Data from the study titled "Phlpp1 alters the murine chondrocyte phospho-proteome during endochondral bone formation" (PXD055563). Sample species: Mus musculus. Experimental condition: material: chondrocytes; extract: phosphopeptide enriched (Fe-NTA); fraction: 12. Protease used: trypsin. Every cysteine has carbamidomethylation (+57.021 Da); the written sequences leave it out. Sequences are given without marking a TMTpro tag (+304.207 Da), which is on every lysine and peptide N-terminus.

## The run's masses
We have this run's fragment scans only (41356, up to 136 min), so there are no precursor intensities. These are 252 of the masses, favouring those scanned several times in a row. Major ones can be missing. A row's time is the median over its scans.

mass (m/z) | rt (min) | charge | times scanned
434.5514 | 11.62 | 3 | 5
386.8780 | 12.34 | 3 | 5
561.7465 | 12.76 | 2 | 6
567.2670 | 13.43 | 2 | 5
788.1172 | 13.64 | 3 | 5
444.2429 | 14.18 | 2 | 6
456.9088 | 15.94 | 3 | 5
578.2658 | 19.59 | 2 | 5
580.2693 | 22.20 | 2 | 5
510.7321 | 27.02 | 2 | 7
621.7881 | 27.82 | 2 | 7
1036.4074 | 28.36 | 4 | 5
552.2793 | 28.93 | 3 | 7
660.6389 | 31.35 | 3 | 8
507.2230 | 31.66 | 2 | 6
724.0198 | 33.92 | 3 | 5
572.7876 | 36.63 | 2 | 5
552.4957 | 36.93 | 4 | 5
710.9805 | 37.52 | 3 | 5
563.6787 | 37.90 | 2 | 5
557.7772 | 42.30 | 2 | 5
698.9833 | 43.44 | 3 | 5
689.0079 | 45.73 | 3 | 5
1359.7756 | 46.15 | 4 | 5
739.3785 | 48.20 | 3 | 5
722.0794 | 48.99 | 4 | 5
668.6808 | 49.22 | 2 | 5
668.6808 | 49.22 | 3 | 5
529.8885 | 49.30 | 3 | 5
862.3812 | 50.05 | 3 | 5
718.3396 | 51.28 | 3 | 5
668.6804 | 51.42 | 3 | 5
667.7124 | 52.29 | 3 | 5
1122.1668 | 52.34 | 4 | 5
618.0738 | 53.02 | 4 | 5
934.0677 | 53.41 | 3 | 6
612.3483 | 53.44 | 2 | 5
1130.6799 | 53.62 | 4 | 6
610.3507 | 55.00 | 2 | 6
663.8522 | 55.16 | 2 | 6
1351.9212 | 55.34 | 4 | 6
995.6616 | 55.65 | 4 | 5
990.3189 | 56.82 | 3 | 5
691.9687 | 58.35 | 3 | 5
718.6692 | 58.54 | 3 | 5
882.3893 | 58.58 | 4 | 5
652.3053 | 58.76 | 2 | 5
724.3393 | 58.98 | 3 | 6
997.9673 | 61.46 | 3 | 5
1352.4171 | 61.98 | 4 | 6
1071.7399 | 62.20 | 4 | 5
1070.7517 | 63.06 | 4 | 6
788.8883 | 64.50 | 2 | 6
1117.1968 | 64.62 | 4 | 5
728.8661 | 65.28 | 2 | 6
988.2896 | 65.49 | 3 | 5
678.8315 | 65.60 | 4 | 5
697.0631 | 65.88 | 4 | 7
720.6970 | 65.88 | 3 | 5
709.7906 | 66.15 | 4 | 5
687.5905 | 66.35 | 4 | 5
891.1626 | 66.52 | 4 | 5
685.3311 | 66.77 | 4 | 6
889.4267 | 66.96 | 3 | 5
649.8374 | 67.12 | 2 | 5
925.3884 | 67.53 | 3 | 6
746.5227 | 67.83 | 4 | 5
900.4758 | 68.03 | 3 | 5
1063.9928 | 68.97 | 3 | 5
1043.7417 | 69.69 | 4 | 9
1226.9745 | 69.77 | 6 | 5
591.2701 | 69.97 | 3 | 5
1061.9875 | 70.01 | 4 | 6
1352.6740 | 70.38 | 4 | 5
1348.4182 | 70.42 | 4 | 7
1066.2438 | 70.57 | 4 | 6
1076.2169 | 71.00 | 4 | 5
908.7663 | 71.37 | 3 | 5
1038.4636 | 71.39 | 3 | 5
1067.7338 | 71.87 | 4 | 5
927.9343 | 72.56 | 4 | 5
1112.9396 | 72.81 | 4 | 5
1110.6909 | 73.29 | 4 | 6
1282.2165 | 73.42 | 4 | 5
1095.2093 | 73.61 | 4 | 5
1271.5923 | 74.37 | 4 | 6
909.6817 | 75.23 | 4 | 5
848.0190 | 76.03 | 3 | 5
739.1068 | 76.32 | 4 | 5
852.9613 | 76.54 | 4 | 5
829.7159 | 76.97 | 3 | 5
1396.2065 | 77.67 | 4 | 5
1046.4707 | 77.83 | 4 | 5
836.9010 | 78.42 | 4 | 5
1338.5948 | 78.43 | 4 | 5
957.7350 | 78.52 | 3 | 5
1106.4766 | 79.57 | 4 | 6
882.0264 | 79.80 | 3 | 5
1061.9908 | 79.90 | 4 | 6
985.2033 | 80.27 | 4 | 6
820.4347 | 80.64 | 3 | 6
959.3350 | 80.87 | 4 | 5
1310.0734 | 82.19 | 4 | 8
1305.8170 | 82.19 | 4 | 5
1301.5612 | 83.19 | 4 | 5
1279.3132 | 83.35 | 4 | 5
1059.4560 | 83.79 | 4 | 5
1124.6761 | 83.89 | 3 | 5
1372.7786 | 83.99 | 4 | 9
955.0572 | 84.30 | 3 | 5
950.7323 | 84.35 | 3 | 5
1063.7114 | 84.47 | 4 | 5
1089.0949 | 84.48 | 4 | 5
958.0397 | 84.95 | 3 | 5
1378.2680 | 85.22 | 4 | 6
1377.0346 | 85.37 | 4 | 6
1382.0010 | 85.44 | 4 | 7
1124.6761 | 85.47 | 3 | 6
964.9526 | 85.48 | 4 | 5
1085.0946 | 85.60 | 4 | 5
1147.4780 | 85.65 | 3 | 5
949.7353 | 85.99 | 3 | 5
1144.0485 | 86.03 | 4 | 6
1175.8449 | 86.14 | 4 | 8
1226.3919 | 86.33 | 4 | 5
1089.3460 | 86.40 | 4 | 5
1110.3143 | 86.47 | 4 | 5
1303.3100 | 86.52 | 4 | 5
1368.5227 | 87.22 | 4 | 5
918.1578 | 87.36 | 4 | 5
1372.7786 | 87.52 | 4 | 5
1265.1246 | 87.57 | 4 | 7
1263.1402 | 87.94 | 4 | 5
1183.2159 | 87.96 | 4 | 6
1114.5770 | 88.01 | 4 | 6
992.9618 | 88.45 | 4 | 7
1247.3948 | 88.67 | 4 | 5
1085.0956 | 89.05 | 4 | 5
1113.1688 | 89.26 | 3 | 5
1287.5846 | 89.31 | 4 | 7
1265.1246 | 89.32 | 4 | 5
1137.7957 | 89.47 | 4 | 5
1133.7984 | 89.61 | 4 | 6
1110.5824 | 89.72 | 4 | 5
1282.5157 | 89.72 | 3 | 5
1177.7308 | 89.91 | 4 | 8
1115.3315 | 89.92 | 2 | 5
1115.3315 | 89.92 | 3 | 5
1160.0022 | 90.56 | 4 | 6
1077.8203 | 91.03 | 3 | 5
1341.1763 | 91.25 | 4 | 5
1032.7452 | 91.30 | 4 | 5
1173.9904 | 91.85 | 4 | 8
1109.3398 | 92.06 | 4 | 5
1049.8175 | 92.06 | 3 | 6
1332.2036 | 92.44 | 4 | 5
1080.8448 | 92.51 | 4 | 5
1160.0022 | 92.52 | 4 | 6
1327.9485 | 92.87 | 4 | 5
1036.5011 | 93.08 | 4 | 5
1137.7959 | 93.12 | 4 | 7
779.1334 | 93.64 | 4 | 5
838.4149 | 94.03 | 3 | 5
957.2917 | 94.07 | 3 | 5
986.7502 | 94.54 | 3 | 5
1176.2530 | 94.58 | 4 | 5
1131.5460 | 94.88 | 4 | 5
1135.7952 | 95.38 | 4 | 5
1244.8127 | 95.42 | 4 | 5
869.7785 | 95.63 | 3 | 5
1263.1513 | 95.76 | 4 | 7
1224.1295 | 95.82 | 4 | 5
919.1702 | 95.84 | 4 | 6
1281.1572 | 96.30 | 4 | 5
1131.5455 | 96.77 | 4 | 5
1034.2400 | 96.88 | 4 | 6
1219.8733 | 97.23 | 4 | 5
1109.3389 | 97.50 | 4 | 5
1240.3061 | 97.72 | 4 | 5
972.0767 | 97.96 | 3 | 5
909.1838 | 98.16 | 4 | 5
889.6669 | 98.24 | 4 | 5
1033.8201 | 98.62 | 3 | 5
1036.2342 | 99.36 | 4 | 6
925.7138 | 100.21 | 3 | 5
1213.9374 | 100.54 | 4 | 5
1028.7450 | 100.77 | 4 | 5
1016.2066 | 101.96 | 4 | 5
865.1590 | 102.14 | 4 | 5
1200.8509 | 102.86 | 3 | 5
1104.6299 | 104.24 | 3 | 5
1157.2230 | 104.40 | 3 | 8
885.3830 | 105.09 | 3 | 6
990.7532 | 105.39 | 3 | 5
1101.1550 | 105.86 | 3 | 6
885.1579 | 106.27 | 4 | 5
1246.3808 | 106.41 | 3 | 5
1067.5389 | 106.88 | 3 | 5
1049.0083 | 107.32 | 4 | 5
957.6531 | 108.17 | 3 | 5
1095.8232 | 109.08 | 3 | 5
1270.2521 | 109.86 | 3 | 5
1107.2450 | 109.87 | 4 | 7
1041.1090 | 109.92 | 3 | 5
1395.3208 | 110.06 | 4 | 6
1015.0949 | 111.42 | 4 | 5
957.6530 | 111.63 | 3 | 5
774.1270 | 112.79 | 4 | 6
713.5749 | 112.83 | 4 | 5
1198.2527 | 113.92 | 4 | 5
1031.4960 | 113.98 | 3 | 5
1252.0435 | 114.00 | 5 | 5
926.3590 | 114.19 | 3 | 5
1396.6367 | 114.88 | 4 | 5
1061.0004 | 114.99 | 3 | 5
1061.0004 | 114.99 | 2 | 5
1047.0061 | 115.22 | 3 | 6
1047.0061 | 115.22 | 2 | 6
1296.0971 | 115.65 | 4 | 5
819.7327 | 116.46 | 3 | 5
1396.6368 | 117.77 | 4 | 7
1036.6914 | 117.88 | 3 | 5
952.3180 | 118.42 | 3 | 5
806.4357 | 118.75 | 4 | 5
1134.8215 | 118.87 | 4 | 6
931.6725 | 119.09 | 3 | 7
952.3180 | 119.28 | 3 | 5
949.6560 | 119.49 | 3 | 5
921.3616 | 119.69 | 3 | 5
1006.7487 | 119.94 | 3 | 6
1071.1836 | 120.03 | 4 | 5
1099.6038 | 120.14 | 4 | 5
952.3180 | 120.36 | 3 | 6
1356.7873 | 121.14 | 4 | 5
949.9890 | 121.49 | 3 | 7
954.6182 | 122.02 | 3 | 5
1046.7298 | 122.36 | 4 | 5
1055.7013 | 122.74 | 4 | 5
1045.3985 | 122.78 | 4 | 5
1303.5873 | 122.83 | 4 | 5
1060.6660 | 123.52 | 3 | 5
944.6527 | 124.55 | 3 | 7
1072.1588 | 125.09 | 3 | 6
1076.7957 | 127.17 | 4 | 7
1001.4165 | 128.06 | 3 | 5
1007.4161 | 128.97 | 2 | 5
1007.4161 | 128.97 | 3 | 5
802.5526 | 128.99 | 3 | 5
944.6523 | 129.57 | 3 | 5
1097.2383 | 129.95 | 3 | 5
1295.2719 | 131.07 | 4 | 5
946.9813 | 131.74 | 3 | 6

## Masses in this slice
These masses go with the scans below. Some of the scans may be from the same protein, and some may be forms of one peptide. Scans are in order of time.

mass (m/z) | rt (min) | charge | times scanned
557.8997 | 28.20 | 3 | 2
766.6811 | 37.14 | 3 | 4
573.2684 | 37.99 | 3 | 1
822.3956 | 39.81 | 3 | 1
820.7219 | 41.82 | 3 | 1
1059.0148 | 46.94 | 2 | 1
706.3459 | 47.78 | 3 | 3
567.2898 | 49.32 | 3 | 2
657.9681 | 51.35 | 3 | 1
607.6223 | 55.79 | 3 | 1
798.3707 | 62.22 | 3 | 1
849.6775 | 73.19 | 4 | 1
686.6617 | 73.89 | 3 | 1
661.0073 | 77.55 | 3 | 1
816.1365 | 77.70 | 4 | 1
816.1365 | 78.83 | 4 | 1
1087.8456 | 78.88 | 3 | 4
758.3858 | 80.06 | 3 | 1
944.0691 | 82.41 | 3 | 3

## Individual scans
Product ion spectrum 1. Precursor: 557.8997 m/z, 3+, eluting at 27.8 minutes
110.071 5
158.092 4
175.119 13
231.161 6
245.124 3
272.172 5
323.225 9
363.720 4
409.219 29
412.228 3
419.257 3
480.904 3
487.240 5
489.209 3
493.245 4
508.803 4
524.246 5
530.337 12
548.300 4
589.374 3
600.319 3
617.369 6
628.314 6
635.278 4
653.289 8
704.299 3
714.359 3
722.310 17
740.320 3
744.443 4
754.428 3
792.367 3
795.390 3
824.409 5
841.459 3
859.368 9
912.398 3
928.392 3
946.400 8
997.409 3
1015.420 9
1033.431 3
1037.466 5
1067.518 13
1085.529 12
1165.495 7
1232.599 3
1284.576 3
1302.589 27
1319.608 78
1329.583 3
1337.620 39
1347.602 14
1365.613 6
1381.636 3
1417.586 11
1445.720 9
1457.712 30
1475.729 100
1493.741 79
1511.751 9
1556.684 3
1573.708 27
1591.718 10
Annotation: 110.071 immonium H, 158.092 y1-NH3, 175.119 y1, 231.161 b1++, 245.124 y2-NH3, 409.219 y3, 524.246 y4, 530.337 b2-H3PO4, 600.319 a2, 617.369 b3-H3PO4, 628.314 b2, 635.278 y5-H2O, 653.289 y5, 722.310 y6-H3PO4, 754.428 b4-H3PO4, 859.368 y7-H3PO4, 946.400 y8-H3PO4, 1165.495 b7-H3PO4
Sequences that fit:
* RS(ph)SHS(ph)EDFSR - almost certain, 98%
From: RAS protein activator like 2 (Rasal2, E9PW37)

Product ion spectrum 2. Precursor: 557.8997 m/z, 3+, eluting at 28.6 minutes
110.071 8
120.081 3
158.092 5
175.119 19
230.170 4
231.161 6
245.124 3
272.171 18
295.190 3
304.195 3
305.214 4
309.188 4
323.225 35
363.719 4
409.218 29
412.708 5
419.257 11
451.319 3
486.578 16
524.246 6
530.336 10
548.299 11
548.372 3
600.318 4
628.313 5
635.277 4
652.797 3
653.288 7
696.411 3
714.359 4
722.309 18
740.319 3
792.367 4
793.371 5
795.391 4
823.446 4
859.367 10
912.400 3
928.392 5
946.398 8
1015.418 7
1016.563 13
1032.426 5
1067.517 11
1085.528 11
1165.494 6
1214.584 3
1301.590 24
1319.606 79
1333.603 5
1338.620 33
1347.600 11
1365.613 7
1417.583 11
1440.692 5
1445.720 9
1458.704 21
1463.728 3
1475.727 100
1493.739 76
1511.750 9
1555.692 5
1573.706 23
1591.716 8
Same precursor as scan 1. The peaks in common include scan 1's b1++, b2, y1, y3, y4 and y5.
Annotation: 110.071 immonium H, 120.081 immonium F, 158.092 y1-NH3, 175.119 y1, 231.161 b1++, 245.124 y2-NH3, 305.214 cleaved tag, 309.188 b3-H3PO4++, 409.218 y3, 524.246 y4, 530.336 b2-H3PO4, 600.318 a2, 628.313 b2, 635.277 y5-H2O, 653.288 y5, 722.309 y6-H3PO4, 859.367 y7-H3PO4, 946.398 y8-H3PO4, 1165.494 b7-H3PO4
Sequences that fit:
* RS(ph)SHS(ph)EDFSR - highly likely, 95%
From: RAS protein activator like 2 (Rasal2, E9PW37)

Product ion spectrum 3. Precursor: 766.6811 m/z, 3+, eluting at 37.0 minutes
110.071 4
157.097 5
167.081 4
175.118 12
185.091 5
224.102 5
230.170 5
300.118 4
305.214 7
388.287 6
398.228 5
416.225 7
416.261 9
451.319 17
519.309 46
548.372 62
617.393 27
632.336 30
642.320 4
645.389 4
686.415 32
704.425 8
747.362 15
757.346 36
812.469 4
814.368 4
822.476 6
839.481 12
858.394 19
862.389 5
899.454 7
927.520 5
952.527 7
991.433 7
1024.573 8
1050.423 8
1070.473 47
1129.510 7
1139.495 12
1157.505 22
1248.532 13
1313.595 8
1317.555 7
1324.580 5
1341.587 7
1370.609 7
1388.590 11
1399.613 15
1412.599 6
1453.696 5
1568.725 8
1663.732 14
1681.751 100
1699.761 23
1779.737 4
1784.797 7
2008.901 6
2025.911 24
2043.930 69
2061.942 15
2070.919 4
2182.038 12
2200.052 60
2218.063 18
Annotation: 110.071 immonium H, 175.118 y1, 305.214 cleaved tag, 398.228 b4-NH3++, 416.261 y3, 519.309 b2, 632.336 y5, 747.362 y6, 812.469 b4, 862.389 y7, 952.527 b6-H3PO4, 991.433 y8, 1248.532 y11, 1317.555 y12-H3PO4, 1388.590 y13-H3PO4, 1453.696 b11-H3PO4, 1568.725 b12-H3PO4, 1681.751 y15-H3PO4, 1779.737 y15, 1784.797 b14-H3PO4
Sequences that fit:
* VDHRAS(ph)GAEEDDSELQR - almost certain, 99%
From: Nuclear cap-binding protein subunit 3 (Ncbp3, Q8BZR9)

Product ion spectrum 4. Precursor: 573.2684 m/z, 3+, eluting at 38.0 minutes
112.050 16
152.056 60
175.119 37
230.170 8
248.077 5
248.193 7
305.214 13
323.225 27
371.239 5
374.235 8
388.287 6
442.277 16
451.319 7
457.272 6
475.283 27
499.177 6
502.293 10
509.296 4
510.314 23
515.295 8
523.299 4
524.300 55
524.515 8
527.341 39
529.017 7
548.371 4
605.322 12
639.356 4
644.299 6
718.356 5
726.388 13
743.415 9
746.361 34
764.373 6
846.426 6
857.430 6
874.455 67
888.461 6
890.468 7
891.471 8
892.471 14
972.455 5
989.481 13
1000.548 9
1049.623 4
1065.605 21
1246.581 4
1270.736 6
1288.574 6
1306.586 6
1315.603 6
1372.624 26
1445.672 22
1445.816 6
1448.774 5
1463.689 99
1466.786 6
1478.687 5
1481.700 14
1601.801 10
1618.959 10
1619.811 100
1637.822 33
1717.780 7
Annotation: 175.119 y1, 305.214 cleaved tag, 502.293 b2-H3PO4, 510.314 y4-NH3, 527.341 y4, 639.356 y5-NH3, 726.388 y6-NH3, 743.415 y6, 746.361 b4-H3PO4, 857.430 y7-NH3, 874.455 y7, 972.455 y8-NH3, 989.481 y8, 1246.581 y10, 1717.780 parent
Sequences that fit:
* S(ph)QEDMSEPVRR - almost certain, 99%
From: CLIP-associating protein 2 (Clasp2, Q8BRT1)

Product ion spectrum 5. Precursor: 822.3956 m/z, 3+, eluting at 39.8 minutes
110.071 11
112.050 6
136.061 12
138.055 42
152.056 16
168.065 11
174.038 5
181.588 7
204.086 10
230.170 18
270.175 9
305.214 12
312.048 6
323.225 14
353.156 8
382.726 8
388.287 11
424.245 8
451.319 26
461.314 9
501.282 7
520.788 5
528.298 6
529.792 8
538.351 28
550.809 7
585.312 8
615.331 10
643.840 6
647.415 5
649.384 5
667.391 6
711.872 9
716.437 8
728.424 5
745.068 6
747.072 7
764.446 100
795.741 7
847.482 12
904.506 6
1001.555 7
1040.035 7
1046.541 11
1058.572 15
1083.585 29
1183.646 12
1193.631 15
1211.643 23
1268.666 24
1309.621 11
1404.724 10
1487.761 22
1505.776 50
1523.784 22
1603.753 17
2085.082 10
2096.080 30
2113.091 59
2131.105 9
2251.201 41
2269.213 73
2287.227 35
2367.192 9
Annotation: 110.071 immonium H, 305.214 cleaved tag, 382.726 y4++, 424.245 y5-H3PO4++, 451.319 y1, 461.314 b1, 501.282 y7-H3PO4++, 529.792 y8-H3PO4++, 538.351 y2, 647.415 b3, 649.384 y3-H2O, 667.391 y3, 711.872 b11-H3PO4++, 716.437 b4-H3PO4, 764.446 y4, 847.482 y5-H3PO4, 904.506 y6-H3PO4, 1001.555 y7-H3PO4, 1058.572 y8-H3PO4, 1083.585 b7-H3PO4, 1211.643 b8-H3PO4, 1268.666 b9-H3PO4, 1309.621 b8, 1603.753 b12-H3PO4
Sequences that fit:
* RVSS(ph)ETHQGPGT(ph)PESK - about even, 50%
* RVSSET(ph)HQGPGT(ph)PESK - about even, 45%
The doubt is over which residue is modified.
From: Nuclear mitotic apparatus protein 1 (Numa1, E9Q7G0)

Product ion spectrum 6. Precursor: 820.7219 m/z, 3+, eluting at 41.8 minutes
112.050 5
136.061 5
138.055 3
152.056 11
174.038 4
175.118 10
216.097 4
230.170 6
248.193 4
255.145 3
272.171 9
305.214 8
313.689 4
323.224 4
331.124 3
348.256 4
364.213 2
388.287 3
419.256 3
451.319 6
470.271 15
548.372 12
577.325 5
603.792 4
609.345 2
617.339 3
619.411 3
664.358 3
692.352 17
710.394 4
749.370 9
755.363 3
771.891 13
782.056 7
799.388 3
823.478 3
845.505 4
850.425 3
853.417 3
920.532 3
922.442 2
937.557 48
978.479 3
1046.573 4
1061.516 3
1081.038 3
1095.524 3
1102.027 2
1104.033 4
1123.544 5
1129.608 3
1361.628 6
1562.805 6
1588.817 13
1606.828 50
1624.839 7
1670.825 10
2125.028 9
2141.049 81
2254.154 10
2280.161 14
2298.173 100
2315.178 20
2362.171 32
Annotation: 175.118 y1, 255.145 y2-NH3, 272.171 y2, 305.214 cleaved tag, 313.689 y5++, 331.124 internal TGN(deam)G, 364.213 y6++, 419.256 b1, 470.271 y4, 577.325 b3, 609.345 y5-NH3, 664.358 a4, 692.352 b4, 710.394 y6-NH3, 749.370 b5, 799.388 parent-CH4SO+++, 823.478 y7-NH3, 920.532 y8-NH3, 937.557 y8, 1670.825 y16-H3PO4
Sequences that fit:
* NTGN(deam)GT(ph)QSSM(ox)GSPLTRPTPR - highly likely, 90%
From: CLIP-associating protein 2 (Clasp2, Q8BRT1)

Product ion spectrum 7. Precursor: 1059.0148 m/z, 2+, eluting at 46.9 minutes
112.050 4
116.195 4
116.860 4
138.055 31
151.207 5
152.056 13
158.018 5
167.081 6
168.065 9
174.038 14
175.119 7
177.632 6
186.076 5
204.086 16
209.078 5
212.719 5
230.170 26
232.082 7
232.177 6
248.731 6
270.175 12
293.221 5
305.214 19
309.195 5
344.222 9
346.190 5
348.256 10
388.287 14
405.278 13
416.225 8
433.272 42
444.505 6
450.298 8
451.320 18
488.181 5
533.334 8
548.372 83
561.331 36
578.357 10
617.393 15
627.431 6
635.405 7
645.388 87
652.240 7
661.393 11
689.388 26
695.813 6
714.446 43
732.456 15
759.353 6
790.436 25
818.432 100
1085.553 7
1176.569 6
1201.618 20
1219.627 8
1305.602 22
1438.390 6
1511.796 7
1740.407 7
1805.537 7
Annotation: 305.214 cleaved tag, 405.278 a1, 433.272 b1, 451.320 y1, 488.181 internal EPTC, 533.334 a2, 548.372 y2, 561.331 b2, 617.393 y3-H3PO4, 661.393 a3, 689.388 b3, 714.446 y4-H3PO4, 790.436 a4, 818.432 b4, 1176.569 b7, 1201.618 y8-H3PO4, 1305.602 b8
Sequences that fit:
* QQQEPTCEPS(ph)PK - almost certain, 99%
From: High mobility group protein HMGI-C (Hmga2, P52927)

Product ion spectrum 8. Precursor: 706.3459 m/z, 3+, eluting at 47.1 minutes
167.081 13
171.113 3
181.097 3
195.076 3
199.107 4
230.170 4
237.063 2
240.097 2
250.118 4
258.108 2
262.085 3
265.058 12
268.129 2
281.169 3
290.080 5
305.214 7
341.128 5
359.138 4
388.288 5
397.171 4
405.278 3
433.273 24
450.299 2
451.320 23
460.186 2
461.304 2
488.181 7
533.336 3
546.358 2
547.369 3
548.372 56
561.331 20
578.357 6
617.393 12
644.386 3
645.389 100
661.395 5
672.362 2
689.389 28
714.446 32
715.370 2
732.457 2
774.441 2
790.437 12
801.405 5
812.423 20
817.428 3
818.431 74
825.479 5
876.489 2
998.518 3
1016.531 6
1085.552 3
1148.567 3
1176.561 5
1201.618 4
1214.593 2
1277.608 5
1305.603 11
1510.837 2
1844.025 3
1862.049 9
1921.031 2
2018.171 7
The same neutral mass as scan 7, at another charge and at about the same time. The peaks in common include that scan's b1, b2, b3, b4, b7, b8, y1 and y2.
Annotation: 171.113 internal PT-CO, 181.097 internal PT-H2O, 199.107 internal PT, 237.063 internal PS(ph)-CO, 240.097 internal QE-H2O, 258.108 internal QE, 262.085 internal TC, 265.058 internal PS(ph), 290.080 internal CE, 305.214 cleaved tag, 341.128 internal PTC-H2O, 359.138 internal PTC, 405.278 a1, 433.273 b1, 451.320 y1, 488.181 internal EPTC, 533.336 a2, 548.372 y2, 561.331 b2, 617.393 y3-H3PO4, 661.395 a3, 672.362 b3-NH3, 689.389 b3, 714.446 y4-H3PO4, 715.370 y3, 790.437 a4, 801.405 b4-NH3, 812.423 y4, 818.431 b4, 998.518 b6-H2O, 1016.531 b6, 1148.567 a7, 1176.561 b7, 1201.618 y8-H3PO4, 1277.608 a8, 1305.603 b8
Sequences that fit:
* QQQEPTCEPS(ph)PK - almost certain, 99%
From: High mobility group protein HMGI-C (Hmga2, P52927)

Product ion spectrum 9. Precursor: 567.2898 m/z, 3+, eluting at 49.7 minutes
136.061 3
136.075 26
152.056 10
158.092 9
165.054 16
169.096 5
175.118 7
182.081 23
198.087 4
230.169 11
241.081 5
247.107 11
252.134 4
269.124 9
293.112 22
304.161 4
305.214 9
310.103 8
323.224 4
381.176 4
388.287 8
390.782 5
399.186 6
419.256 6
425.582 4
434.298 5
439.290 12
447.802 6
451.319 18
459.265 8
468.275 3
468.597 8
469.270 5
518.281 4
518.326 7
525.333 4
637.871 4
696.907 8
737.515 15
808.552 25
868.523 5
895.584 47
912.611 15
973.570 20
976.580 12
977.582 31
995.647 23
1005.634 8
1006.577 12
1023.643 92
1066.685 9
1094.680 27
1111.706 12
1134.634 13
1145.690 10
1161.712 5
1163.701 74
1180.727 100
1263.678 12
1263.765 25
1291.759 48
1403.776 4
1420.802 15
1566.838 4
Annotation: 136.075 immonium Y, 182.081 y1, 293.112 y2-H2O, 305.214 cleaved tag, 439.290 b3-H2O++, 737.515 b1, 808.552 b2, 895.584 b3, 995.647 a4, 1005.634 b4-H2O, 1023.643 b4, 1066.685 a5, 1094.680 b5, 1163.701 b6-H3PO4, 1291.759 b7-H3PO4, 1420.802 b8-H3PO4
Sequences that fit:
* KASQAS(ph)QEY - almost certain, 98%
From: Histone H2AX (H2ax, P27661)

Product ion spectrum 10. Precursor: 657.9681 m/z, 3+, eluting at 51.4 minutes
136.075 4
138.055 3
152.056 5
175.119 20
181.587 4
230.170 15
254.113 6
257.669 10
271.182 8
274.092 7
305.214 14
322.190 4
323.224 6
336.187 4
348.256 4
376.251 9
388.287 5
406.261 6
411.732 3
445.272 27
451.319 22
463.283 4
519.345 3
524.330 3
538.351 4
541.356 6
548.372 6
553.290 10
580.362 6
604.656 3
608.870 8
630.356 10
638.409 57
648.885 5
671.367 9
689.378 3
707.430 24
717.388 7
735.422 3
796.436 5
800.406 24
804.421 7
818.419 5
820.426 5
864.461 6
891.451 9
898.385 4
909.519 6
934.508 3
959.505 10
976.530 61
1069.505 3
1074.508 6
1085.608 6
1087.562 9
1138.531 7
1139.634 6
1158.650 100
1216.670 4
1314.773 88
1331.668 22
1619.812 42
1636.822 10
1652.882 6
Annotation: 175.119 y1, 271.182 y4++, 305.214 cleaved tag, 348.256 a1, 376.251 b1, 411.732 y7-H3PO4++, 445.272 b2-H3PO4, 524.330 y4-NH3, 541.356 y4, 553.290 y10-H3PO4++, 638.409 y5, 671.367 b4-H3PO4, 707.430 y6-H3PO4, 800.406 b5-H3PO4, 898.385 b5, 976.530 y9-H3PO4, 1069.505 b8-H3PO4, 1074.508 y9, 1331.668 y12-H3PO4
Sequences that fit:
* AS(ph)PEEPGDS(ph)PPLRR - almost certain, 99%
From: Sterol regulatory element-binding protein cleavage-activating protein (Scap, Q6GQT6)

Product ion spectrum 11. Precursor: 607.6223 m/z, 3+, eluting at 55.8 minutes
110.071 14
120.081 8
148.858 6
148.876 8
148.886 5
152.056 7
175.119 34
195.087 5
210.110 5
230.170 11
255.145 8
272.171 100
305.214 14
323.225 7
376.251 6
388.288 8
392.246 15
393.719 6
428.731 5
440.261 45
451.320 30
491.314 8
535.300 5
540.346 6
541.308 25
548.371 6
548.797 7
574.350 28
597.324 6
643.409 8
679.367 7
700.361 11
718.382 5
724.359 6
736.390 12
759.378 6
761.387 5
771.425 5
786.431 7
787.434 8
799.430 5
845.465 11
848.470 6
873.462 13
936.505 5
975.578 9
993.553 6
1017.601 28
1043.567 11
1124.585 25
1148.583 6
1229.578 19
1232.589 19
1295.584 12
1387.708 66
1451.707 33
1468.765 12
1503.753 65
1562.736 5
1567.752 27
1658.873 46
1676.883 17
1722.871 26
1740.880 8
Annotation: 120.081 immonium F, 175.119 y1, 255.145 y2-NH3, 272.171 y2, 305.214 cleaved tag, 376.251 b1, 724.359 b4, 1124.585 b7, 1451.707 b10-H3PO4
Sequences that fit:
* ATSCFPRPM(ox)T(ph)PR - highly likely, 90%
From: Nuclear mitotic apparatus protein 1 (Numa1, E9Q7G0)

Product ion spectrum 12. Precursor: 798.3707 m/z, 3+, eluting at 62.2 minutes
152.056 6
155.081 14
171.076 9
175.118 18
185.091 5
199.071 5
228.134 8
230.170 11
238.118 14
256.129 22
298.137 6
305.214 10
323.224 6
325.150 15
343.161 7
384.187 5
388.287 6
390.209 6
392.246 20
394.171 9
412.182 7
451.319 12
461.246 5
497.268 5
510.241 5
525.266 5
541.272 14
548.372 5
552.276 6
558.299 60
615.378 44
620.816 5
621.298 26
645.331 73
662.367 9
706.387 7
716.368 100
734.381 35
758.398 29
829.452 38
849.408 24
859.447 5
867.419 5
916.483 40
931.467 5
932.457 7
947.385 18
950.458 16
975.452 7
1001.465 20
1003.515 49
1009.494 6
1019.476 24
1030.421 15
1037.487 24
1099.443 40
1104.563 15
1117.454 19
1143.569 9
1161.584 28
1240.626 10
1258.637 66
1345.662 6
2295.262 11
Annotation: 155.081 internal PG, 175.118 y1, 185.091 internal SP, 238.118 internal PGT-H2O, 256.129 internal PGT, 305.214 cleaved tag, 343.161 internal TSPG, 384.187 internal PASQ, 390.209 y3, 392.246 b1, 461.246 y4, 541.272 y5-NH3, 552.276 b2, 558.299 y5, 620.816 y13-H2O++, 621.298 b3-H3PO4, 645.331 y6, 716.368 y7, 734.381 b4-H3PO4, 829.452 y8, 849.408 b5-H3PO4, 916.483 y9, 947.385 b5, 950.458 b6-H3PO4, 1003.515 y10, 1030.421 b6-H2O, 1037.487 b7-H3PO4, 1104.563 y11, 1117.454 b7-H2O, 1143.569 y12-H2O, 1161.584 y12, 1240.626 y13-H2O, 1258.637 y13, 1345.662 y14
Sequences that fit:
* SCS(ph)IDTSPGTSSLASPASQR - almost certain, 99%
From: LIM domain kinase 1 (Limk1, P53668)

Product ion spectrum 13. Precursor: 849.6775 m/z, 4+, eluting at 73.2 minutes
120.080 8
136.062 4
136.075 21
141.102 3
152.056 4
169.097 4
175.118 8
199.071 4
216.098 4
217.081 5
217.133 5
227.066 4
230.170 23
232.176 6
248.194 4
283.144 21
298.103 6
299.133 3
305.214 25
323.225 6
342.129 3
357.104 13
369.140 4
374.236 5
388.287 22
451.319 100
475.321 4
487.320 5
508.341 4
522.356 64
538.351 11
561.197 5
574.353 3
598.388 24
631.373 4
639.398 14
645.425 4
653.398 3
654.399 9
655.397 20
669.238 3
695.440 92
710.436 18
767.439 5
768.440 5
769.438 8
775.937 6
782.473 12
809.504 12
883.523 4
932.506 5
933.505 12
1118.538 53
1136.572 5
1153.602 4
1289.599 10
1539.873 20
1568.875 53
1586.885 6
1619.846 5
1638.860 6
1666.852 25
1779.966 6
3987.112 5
Annotation: 120.080 immonium F, 299.133 internal PNS, 305.214 cleaved tag, 451.319 y1, 487.320 b2-H3PO4, 561.197 internal PNSM(ox)D, 574.353 b3-H3PO4, 598.388 y2, 631.373 b4-H3PO4, 695.440 y3, 782.473 y4, 883.523 y5, 1136.572 b9-H3PO4, 1568.875 b10-H3PO4, 1638.860 a10, 1666.852 b10, 1779.966 b12-H3PO4
Sequences that fit:
* S(ph)ISGTSTSEKPNSM(ox)DTANTSPFK - more likely than not, 75%
* SIS(ph)GTSTSEKPNSM(ox)DTANTSPFK - less likely, 15%
The doubt is over which residue is modified.
From: RAS protein activator like 2 (Rasal2, E9PW37)

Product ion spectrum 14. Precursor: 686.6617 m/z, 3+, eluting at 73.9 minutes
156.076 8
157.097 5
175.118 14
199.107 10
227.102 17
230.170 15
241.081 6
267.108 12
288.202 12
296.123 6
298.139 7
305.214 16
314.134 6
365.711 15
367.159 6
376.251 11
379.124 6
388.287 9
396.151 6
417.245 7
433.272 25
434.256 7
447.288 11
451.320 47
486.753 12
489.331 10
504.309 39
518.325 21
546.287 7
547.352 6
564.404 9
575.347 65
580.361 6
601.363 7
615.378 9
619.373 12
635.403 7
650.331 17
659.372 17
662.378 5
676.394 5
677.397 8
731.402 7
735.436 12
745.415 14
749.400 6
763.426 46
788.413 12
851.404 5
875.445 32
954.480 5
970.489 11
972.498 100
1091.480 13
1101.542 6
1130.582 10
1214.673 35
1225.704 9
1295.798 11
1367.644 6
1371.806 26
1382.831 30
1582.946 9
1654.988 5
Annotation: 175.118 y1, 288.202 y2, 296.123 internal EPS-H2O, 305.214 cleaved tag, 314.134 internal EPS, 417.245 y3, 433.272 b1, 486.753 y8++, 504.309 b2, 546.287 y4, 547.352 a3, 575.347 b3, 659.372 y5, 662.378 b4, 731.402 b5-H3PO4, 788.413 y6, 875.445 y7, 954.480 y8-H2O, 972.498 y8, 1101.542 y9
Sequences that fit:
* QAASS(ph)QEPSELEELR - highly likely, 95%
From: Nuclear mitotic apparatus protein 1 (Numa1, E9Q7G0)

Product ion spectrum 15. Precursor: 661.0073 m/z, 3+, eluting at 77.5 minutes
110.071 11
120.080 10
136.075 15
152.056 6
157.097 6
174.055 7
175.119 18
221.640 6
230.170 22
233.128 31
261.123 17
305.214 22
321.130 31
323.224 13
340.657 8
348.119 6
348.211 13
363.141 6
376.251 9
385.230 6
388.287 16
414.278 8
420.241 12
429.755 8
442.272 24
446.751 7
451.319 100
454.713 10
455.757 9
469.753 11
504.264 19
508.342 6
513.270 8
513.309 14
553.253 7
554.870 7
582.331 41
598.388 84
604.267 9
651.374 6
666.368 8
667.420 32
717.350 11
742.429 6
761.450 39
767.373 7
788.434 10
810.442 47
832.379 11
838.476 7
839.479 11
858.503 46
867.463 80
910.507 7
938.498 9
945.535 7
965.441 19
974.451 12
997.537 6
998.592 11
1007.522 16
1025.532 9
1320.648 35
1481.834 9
Annotation: 110.071 immonium H, 120.080 immonium F, 136.075 immonium Y, 221.640 b1++, 233.128 internal PY-CO, 261.123 internal PY, 305.214 cleaved tag, 340.657 b3++, 348.211 b4-H3PO4++, 414.278 a1, 429.755 y4++, 442.272 b1, 451.319 y1, 454.713 b5++, 469.753 b7-H3PO4++, 513.270 b8-H3PO4++, 513.309 b2, 553.253 b8-H2O++, 582.331 b3-H3PO4, 598.388 y2, 761.450 y3, 810.442 b5-H3PO4, 858.503 y4, 867.463 b6-H3PO4, 938.498 b7-H3PO4, 945.535 y5, 965.441 b6, 1025.532 b8-H3PO4
Sequences that fit:
* HAS(ph)LDGASPYFK - almost certain, 99%
From: Voltage-dependent calcium channel beta subunit-associated regulatory protein (Cbarp, Q66L44)

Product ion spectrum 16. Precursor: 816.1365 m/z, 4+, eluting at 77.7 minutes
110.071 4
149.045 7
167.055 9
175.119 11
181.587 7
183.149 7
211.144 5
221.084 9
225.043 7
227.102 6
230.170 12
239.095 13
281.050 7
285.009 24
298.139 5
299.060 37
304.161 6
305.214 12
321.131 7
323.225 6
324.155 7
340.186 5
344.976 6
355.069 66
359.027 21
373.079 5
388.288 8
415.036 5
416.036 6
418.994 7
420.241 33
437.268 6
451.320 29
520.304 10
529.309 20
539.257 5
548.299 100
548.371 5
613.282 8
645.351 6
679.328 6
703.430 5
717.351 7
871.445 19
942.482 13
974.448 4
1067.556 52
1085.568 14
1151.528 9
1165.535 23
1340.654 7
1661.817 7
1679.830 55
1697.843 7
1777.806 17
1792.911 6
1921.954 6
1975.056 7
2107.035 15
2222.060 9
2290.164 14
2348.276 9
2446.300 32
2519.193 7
Annotation: 175.119 y1, 183.149 internal LP-CO, 211.144 internal LP, 227.102 internal PE, 298.139 internal PEA, 305.214 cleaved tag, 324.155 internal PPE, 340.186 internal ELP, 420.241 b1, 520.304 a2, 529.309 y5, 548.299 b2, 613.282 internal PLEASD, 645.351 b3, 871.445 b5, 942.482 b6, 1067.556 y10-H3PO4, 1151.528 y21-H2O++, 1165.535 y10, 1340.654 y13-H3PO4, 1679.830 y16-H3PO4, 1777.806 y16, 1792.911 y17-H3PO4, 1921.954 y18-H3PO4, 2107.035 y20-H3PO4, 2222.060 y21-H3PO4, 2519.193 y24-H3PO4
Sequences that fit:
* DQPPEADGQELPLEASDPESRS(ph)PLSGR - more likely than not, 75%
* DQPPEADGQELPLEASDPES(ph)RSPLSGR - less likely, 20%
The doubt is over which residue is modified.
From: Isoform 2 of Calcium/calmodulin-dependent protein kinase kinase 2 (Camkk2, Q8C078-2) (or a close relative)

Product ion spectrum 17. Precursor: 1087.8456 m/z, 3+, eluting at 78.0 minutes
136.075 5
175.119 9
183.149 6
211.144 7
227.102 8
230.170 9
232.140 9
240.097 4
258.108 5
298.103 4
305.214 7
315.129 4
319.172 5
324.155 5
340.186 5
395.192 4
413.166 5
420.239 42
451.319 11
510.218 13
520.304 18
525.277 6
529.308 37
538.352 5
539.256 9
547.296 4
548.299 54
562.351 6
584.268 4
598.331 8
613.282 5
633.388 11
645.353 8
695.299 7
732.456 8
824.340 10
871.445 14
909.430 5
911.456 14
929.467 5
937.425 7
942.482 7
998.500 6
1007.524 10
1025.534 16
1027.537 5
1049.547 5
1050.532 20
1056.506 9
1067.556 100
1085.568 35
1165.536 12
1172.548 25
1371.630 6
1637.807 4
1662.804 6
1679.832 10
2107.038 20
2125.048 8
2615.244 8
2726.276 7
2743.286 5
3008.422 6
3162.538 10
Annotation: 175.119 y1, 183.149 internal LP-CO, 211.144 internal LP, 227.102 internal PE, 232.140 y2, 240.097 internal QE-H2O, 258.108 internal QE, 305.214 cleaved tag, 315.129 internal GQE, 319.172 y3, 324.155 internal PPE, 340.186 internal ELP, 395.192 internal PPEA, 413.166 internal PEAD, 420.239 b1, 510.218 internal PPEAD, 520.304 a2, 529.308 y5, 548.299 b2, 598.331 y6-H3PO4, 613.282 internal PLEASD, 645.353 b3, 871.445 b5, 942.482 b6, 1067.556 y10-H3PO4, 1165.536 y10, 1371.630 b10, 1679.832 y16-H3PO4, 2107.038 y20-H3PO4
Sequences that fit:
* DQPPEADGQELPLEASDPESRS(ph)PLSGR - highly likely, 95%
From: Isoform 2 of Calcium/calmodulin-dependent protein kinase kinase 2 (Camkk2, Q8C078-2) (or a close relative)

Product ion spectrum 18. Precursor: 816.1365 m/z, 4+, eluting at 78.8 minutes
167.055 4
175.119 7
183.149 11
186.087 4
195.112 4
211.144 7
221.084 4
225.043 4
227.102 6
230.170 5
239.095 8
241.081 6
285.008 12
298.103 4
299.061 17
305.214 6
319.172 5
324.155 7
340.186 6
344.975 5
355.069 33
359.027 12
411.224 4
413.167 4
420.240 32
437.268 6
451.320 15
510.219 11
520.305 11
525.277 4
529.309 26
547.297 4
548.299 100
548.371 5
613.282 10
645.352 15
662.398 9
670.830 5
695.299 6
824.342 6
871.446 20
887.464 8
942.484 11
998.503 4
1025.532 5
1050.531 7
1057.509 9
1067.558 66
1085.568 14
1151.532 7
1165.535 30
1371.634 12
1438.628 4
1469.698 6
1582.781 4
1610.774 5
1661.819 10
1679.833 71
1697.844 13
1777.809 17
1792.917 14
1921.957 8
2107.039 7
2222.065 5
The same neutral mass as scan 17, at another charge. The peaks in common include scan 17's b3, b5, b6, b10, y1, y3, y5 and y10.
Annotation: 175.119 y1, 183.149 internal LP-CO, 186.087 internal GQ, 195.112 internal PP, 211.144 internal LP, 227.102 internal PE, 305.214 cleaved tag, 319.172 y3, 324.155 internal PPE, 340.186 internal ELP, 411.224 internal PLEA, 413.167 internal PEAD, 420.240 b1, 510.219 internal PPEAD, 520.305 a2, 529.309 y5, 548.299 b2, 613.282 internal PLEASD, 645.352 b3, 670.830 y13-H3PO4++, 871.446 b5, 942.484 b6, 1057.509 b7, 1067.558 y10-H3PO4, 1165.535 y10, 1371.634 b10, 1438.628 y13, 1469.698 y14-H3PO4, 1582.781 y15-H3PO4, 1679.833 y16-H3PO4, 1777.809 y16, 1792.917 y17-H3PO4, 1921.957 y18-H3PO4, 2107.039 y20-H3PO4, 2222.065 y21-H3PO4
Sequences that fit:
* DQPPEADGQELPLEASDPESRS(ph)PLSGR - more likely than not, 80%
* DQPPEADGQELPLEASDPES(ph)RSPLSGR - less likely, 15%
The doubt is over which residue is modified.
From: Isoform 2 of Calcium/calmodulin-dependent protein kinase kinase 2 (Camkk2, Q8C078-2) (or a close relative)

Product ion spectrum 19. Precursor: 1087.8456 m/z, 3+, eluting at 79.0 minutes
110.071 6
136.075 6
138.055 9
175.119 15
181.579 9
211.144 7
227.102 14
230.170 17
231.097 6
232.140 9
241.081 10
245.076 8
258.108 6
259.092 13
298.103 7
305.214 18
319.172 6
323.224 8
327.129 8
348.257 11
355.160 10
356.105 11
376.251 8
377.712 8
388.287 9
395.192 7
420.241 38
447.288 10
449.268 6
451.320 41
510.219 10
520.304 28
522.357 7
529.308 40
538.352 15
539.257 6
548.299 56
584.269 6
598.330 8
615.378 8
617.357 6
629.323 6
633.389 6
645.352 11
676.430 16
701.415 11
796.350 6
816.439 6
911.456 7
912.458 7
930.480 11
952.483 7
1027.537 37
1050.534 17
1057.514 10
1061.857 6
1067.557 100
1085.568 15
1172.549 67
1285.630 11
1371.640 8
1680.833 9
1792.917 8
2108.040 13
The same precursor as scan 17. The peaks in common include scan 17's b1, b2, b3, b10, y1, y2, y3 and y5.
Annotation: 175.119 y1, 232.140 y2, 305.214 cleaved tag, 319.172 y3, 395.192 internal PPEA, 420.241 b1, 510.219 internal PPEAD, 520.304 a2, 529.308 y5, 548.299 b2, 598.330 y6-H3PO4, 617.357 a3, 645.352 b3, 1057.514 b7, 1067.557 y10-H3PO4, 1371.640 b10, 1792.917 y17-H3PO4
Sequences that fit:
* DQPPEADGQELPLEASDPESRS(ph)PLSGR - highly likely, 85%
From: Isoform 2 of Calcium/calmodulin-dependent protein kinase kinase 2 (Camkk2, Q8C078-2) (or a close relative)

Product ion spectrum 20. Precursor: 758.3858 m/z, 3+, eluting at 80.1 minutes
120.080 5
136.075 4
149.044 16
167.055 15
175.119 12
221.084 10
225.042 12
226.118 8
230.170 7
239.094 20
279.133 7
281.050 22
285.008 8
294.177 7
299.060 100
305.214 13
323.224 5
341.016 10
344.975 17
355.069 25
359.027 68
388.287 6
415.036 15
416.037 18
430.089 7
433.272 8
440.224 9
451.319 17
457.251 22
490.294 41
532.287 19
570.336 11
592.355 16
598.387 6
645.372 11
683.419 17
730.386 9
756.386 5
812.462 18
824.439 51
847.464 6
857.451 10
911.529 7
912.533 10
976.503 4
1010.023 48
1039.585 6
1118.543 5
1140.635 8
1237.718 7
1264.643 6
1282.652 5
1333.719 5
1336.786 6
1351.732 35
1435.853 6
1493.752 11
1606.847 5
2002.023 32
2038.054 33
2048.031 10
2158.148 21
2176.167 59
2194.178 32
Annotation: 136.075 immonium Y, 175.119 y1, 305.214 cleaved tag, 440.224 y4-NH3, 457.251 y4, 570.336 y5, 592.355 b2, 683.419 y6, 812.462 y7, 824.439 b4-H3PO4, 911.529 y8, 1039.585 y9, 1140.635 y10, 1264.643 b8-H3PO4, 1333.719 y12-H2O, 1351.732 y12
Sequences that fit:
* MRYS(ph)PNTQVEILPQGR - almost certain, 99%
From: Macrophage-capping protein (Capg, P24452)

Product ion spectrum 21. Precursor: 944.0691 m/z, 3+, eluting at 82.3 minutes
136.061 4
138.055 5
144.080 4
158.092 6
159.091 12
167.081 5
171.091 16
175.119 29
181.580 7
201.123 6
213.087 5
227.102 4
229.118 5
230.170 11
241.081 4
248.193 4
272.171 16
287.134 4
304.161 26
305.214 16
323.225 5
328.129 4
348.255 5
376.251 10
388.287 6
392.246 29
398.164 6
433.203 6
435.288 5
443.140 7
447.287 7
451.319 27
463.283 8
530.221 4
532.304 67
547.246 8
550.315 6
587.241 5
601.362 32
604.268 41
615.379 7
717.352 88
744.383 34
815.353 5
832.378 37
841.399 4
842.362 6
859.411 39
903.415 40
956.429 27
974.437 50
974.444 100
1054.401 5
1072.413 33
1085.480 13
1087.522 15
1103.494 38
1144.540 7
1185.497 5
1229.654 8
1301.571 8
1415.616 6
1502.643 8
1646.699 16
Annotation: no assignments
Sequences that fit: unidentified

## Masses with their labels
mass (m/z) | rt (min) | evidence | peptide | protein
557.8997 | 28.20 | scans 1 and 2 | RS(ph)SHS(ph)EDFSR | Rasal2
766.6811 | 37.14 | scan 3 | VDHRAS(ph)GAEEDDSELQR | Ncbp3
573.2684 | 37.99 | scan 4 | S(ph)QEDMSEPVRR | Clasp2
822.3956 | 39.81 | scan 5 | RVSS(ph)ETHQGPGT(ph)PESK (site uncertain) | Numa1
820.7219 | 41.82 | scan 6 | NTGN(deam)GT(ph)QSSM(ox)GSPLTRPTPR | Clasp2
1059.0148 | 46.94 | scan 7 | QQQEPTCEPS(ph)PK | Hmga2
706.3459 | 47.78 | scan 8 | QQQEPTCEPS(ph)PK | Hmga2
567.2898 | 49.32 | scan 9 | KASQAS(ph)QEY | H2ax
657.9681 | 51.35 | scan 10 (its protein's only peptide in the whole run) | AS(ph)PEEPGDS(ph)PPLRR | Scap (rests on one peptide)
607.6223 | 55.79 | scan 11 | ATSCFPRPM(ox)T(ph)PR | Numa1
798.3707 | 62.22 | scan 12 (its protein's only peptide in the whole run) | SCS(ph)IDTSPGTSSLASPASQR | Limk1 (rests on one peptide)
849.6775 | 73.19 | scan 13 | S(ph)ISGTSTSEKPNSM(ox)DTANTSPFK (site uncertain) | Rasal2
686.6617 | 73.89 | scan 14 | QAASS(ph)QEPSELEELR | Numa1
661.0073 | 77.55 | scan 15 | HAS(ph)LDGASPYFK | Cbarp
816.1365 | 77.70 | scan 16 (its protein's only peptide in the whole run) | DQPPEADGQELPLEASDPESRS(ph)PLSGR (site uncertain) | Camkk2 (or a close relative) (rests on one peptide)
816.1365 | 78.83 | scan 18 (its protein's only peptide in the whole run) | DQPPEADGQELPLEASDPESRS(ph)PLSGR (site uncertain) | Camkk2 (or a close relative) (rests on one peptide)
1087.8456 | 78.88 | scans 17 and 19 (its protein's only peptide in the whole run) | DQPPEADGQELPLEASDPESRS(ph)PLSGR | Camkk2 (or a close relative) (rests on one peptide)
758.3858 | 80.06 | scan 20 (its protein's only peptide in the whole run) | MRYS(ph)PNTQVEILPQGR | Capg (rests on one peptide)
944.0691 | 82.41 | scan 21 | unassigned | -

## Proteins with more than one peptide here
- Scans 1, 2 and 13: 2 peptides of RAS protein activator like 2 (Rasal2, E9PW37). These scans cover residues 163-185 and 984-993 of its 1286 residues.
- Scans 4 and 6: 2 peptides of CLIP-associating protein 2 (Clasp2, Q8BRT1). These scans cover residues 873-892 and 947-957 of its 1286 residues.
- Scans 5, 11 and 14: 3 peptides of Nuclear mitotic apparatus protein 1 (Numa1, E9Q7G0). These scans cover residues 266-280, 1971-1986 and 1988-1999 of its 2094 residues.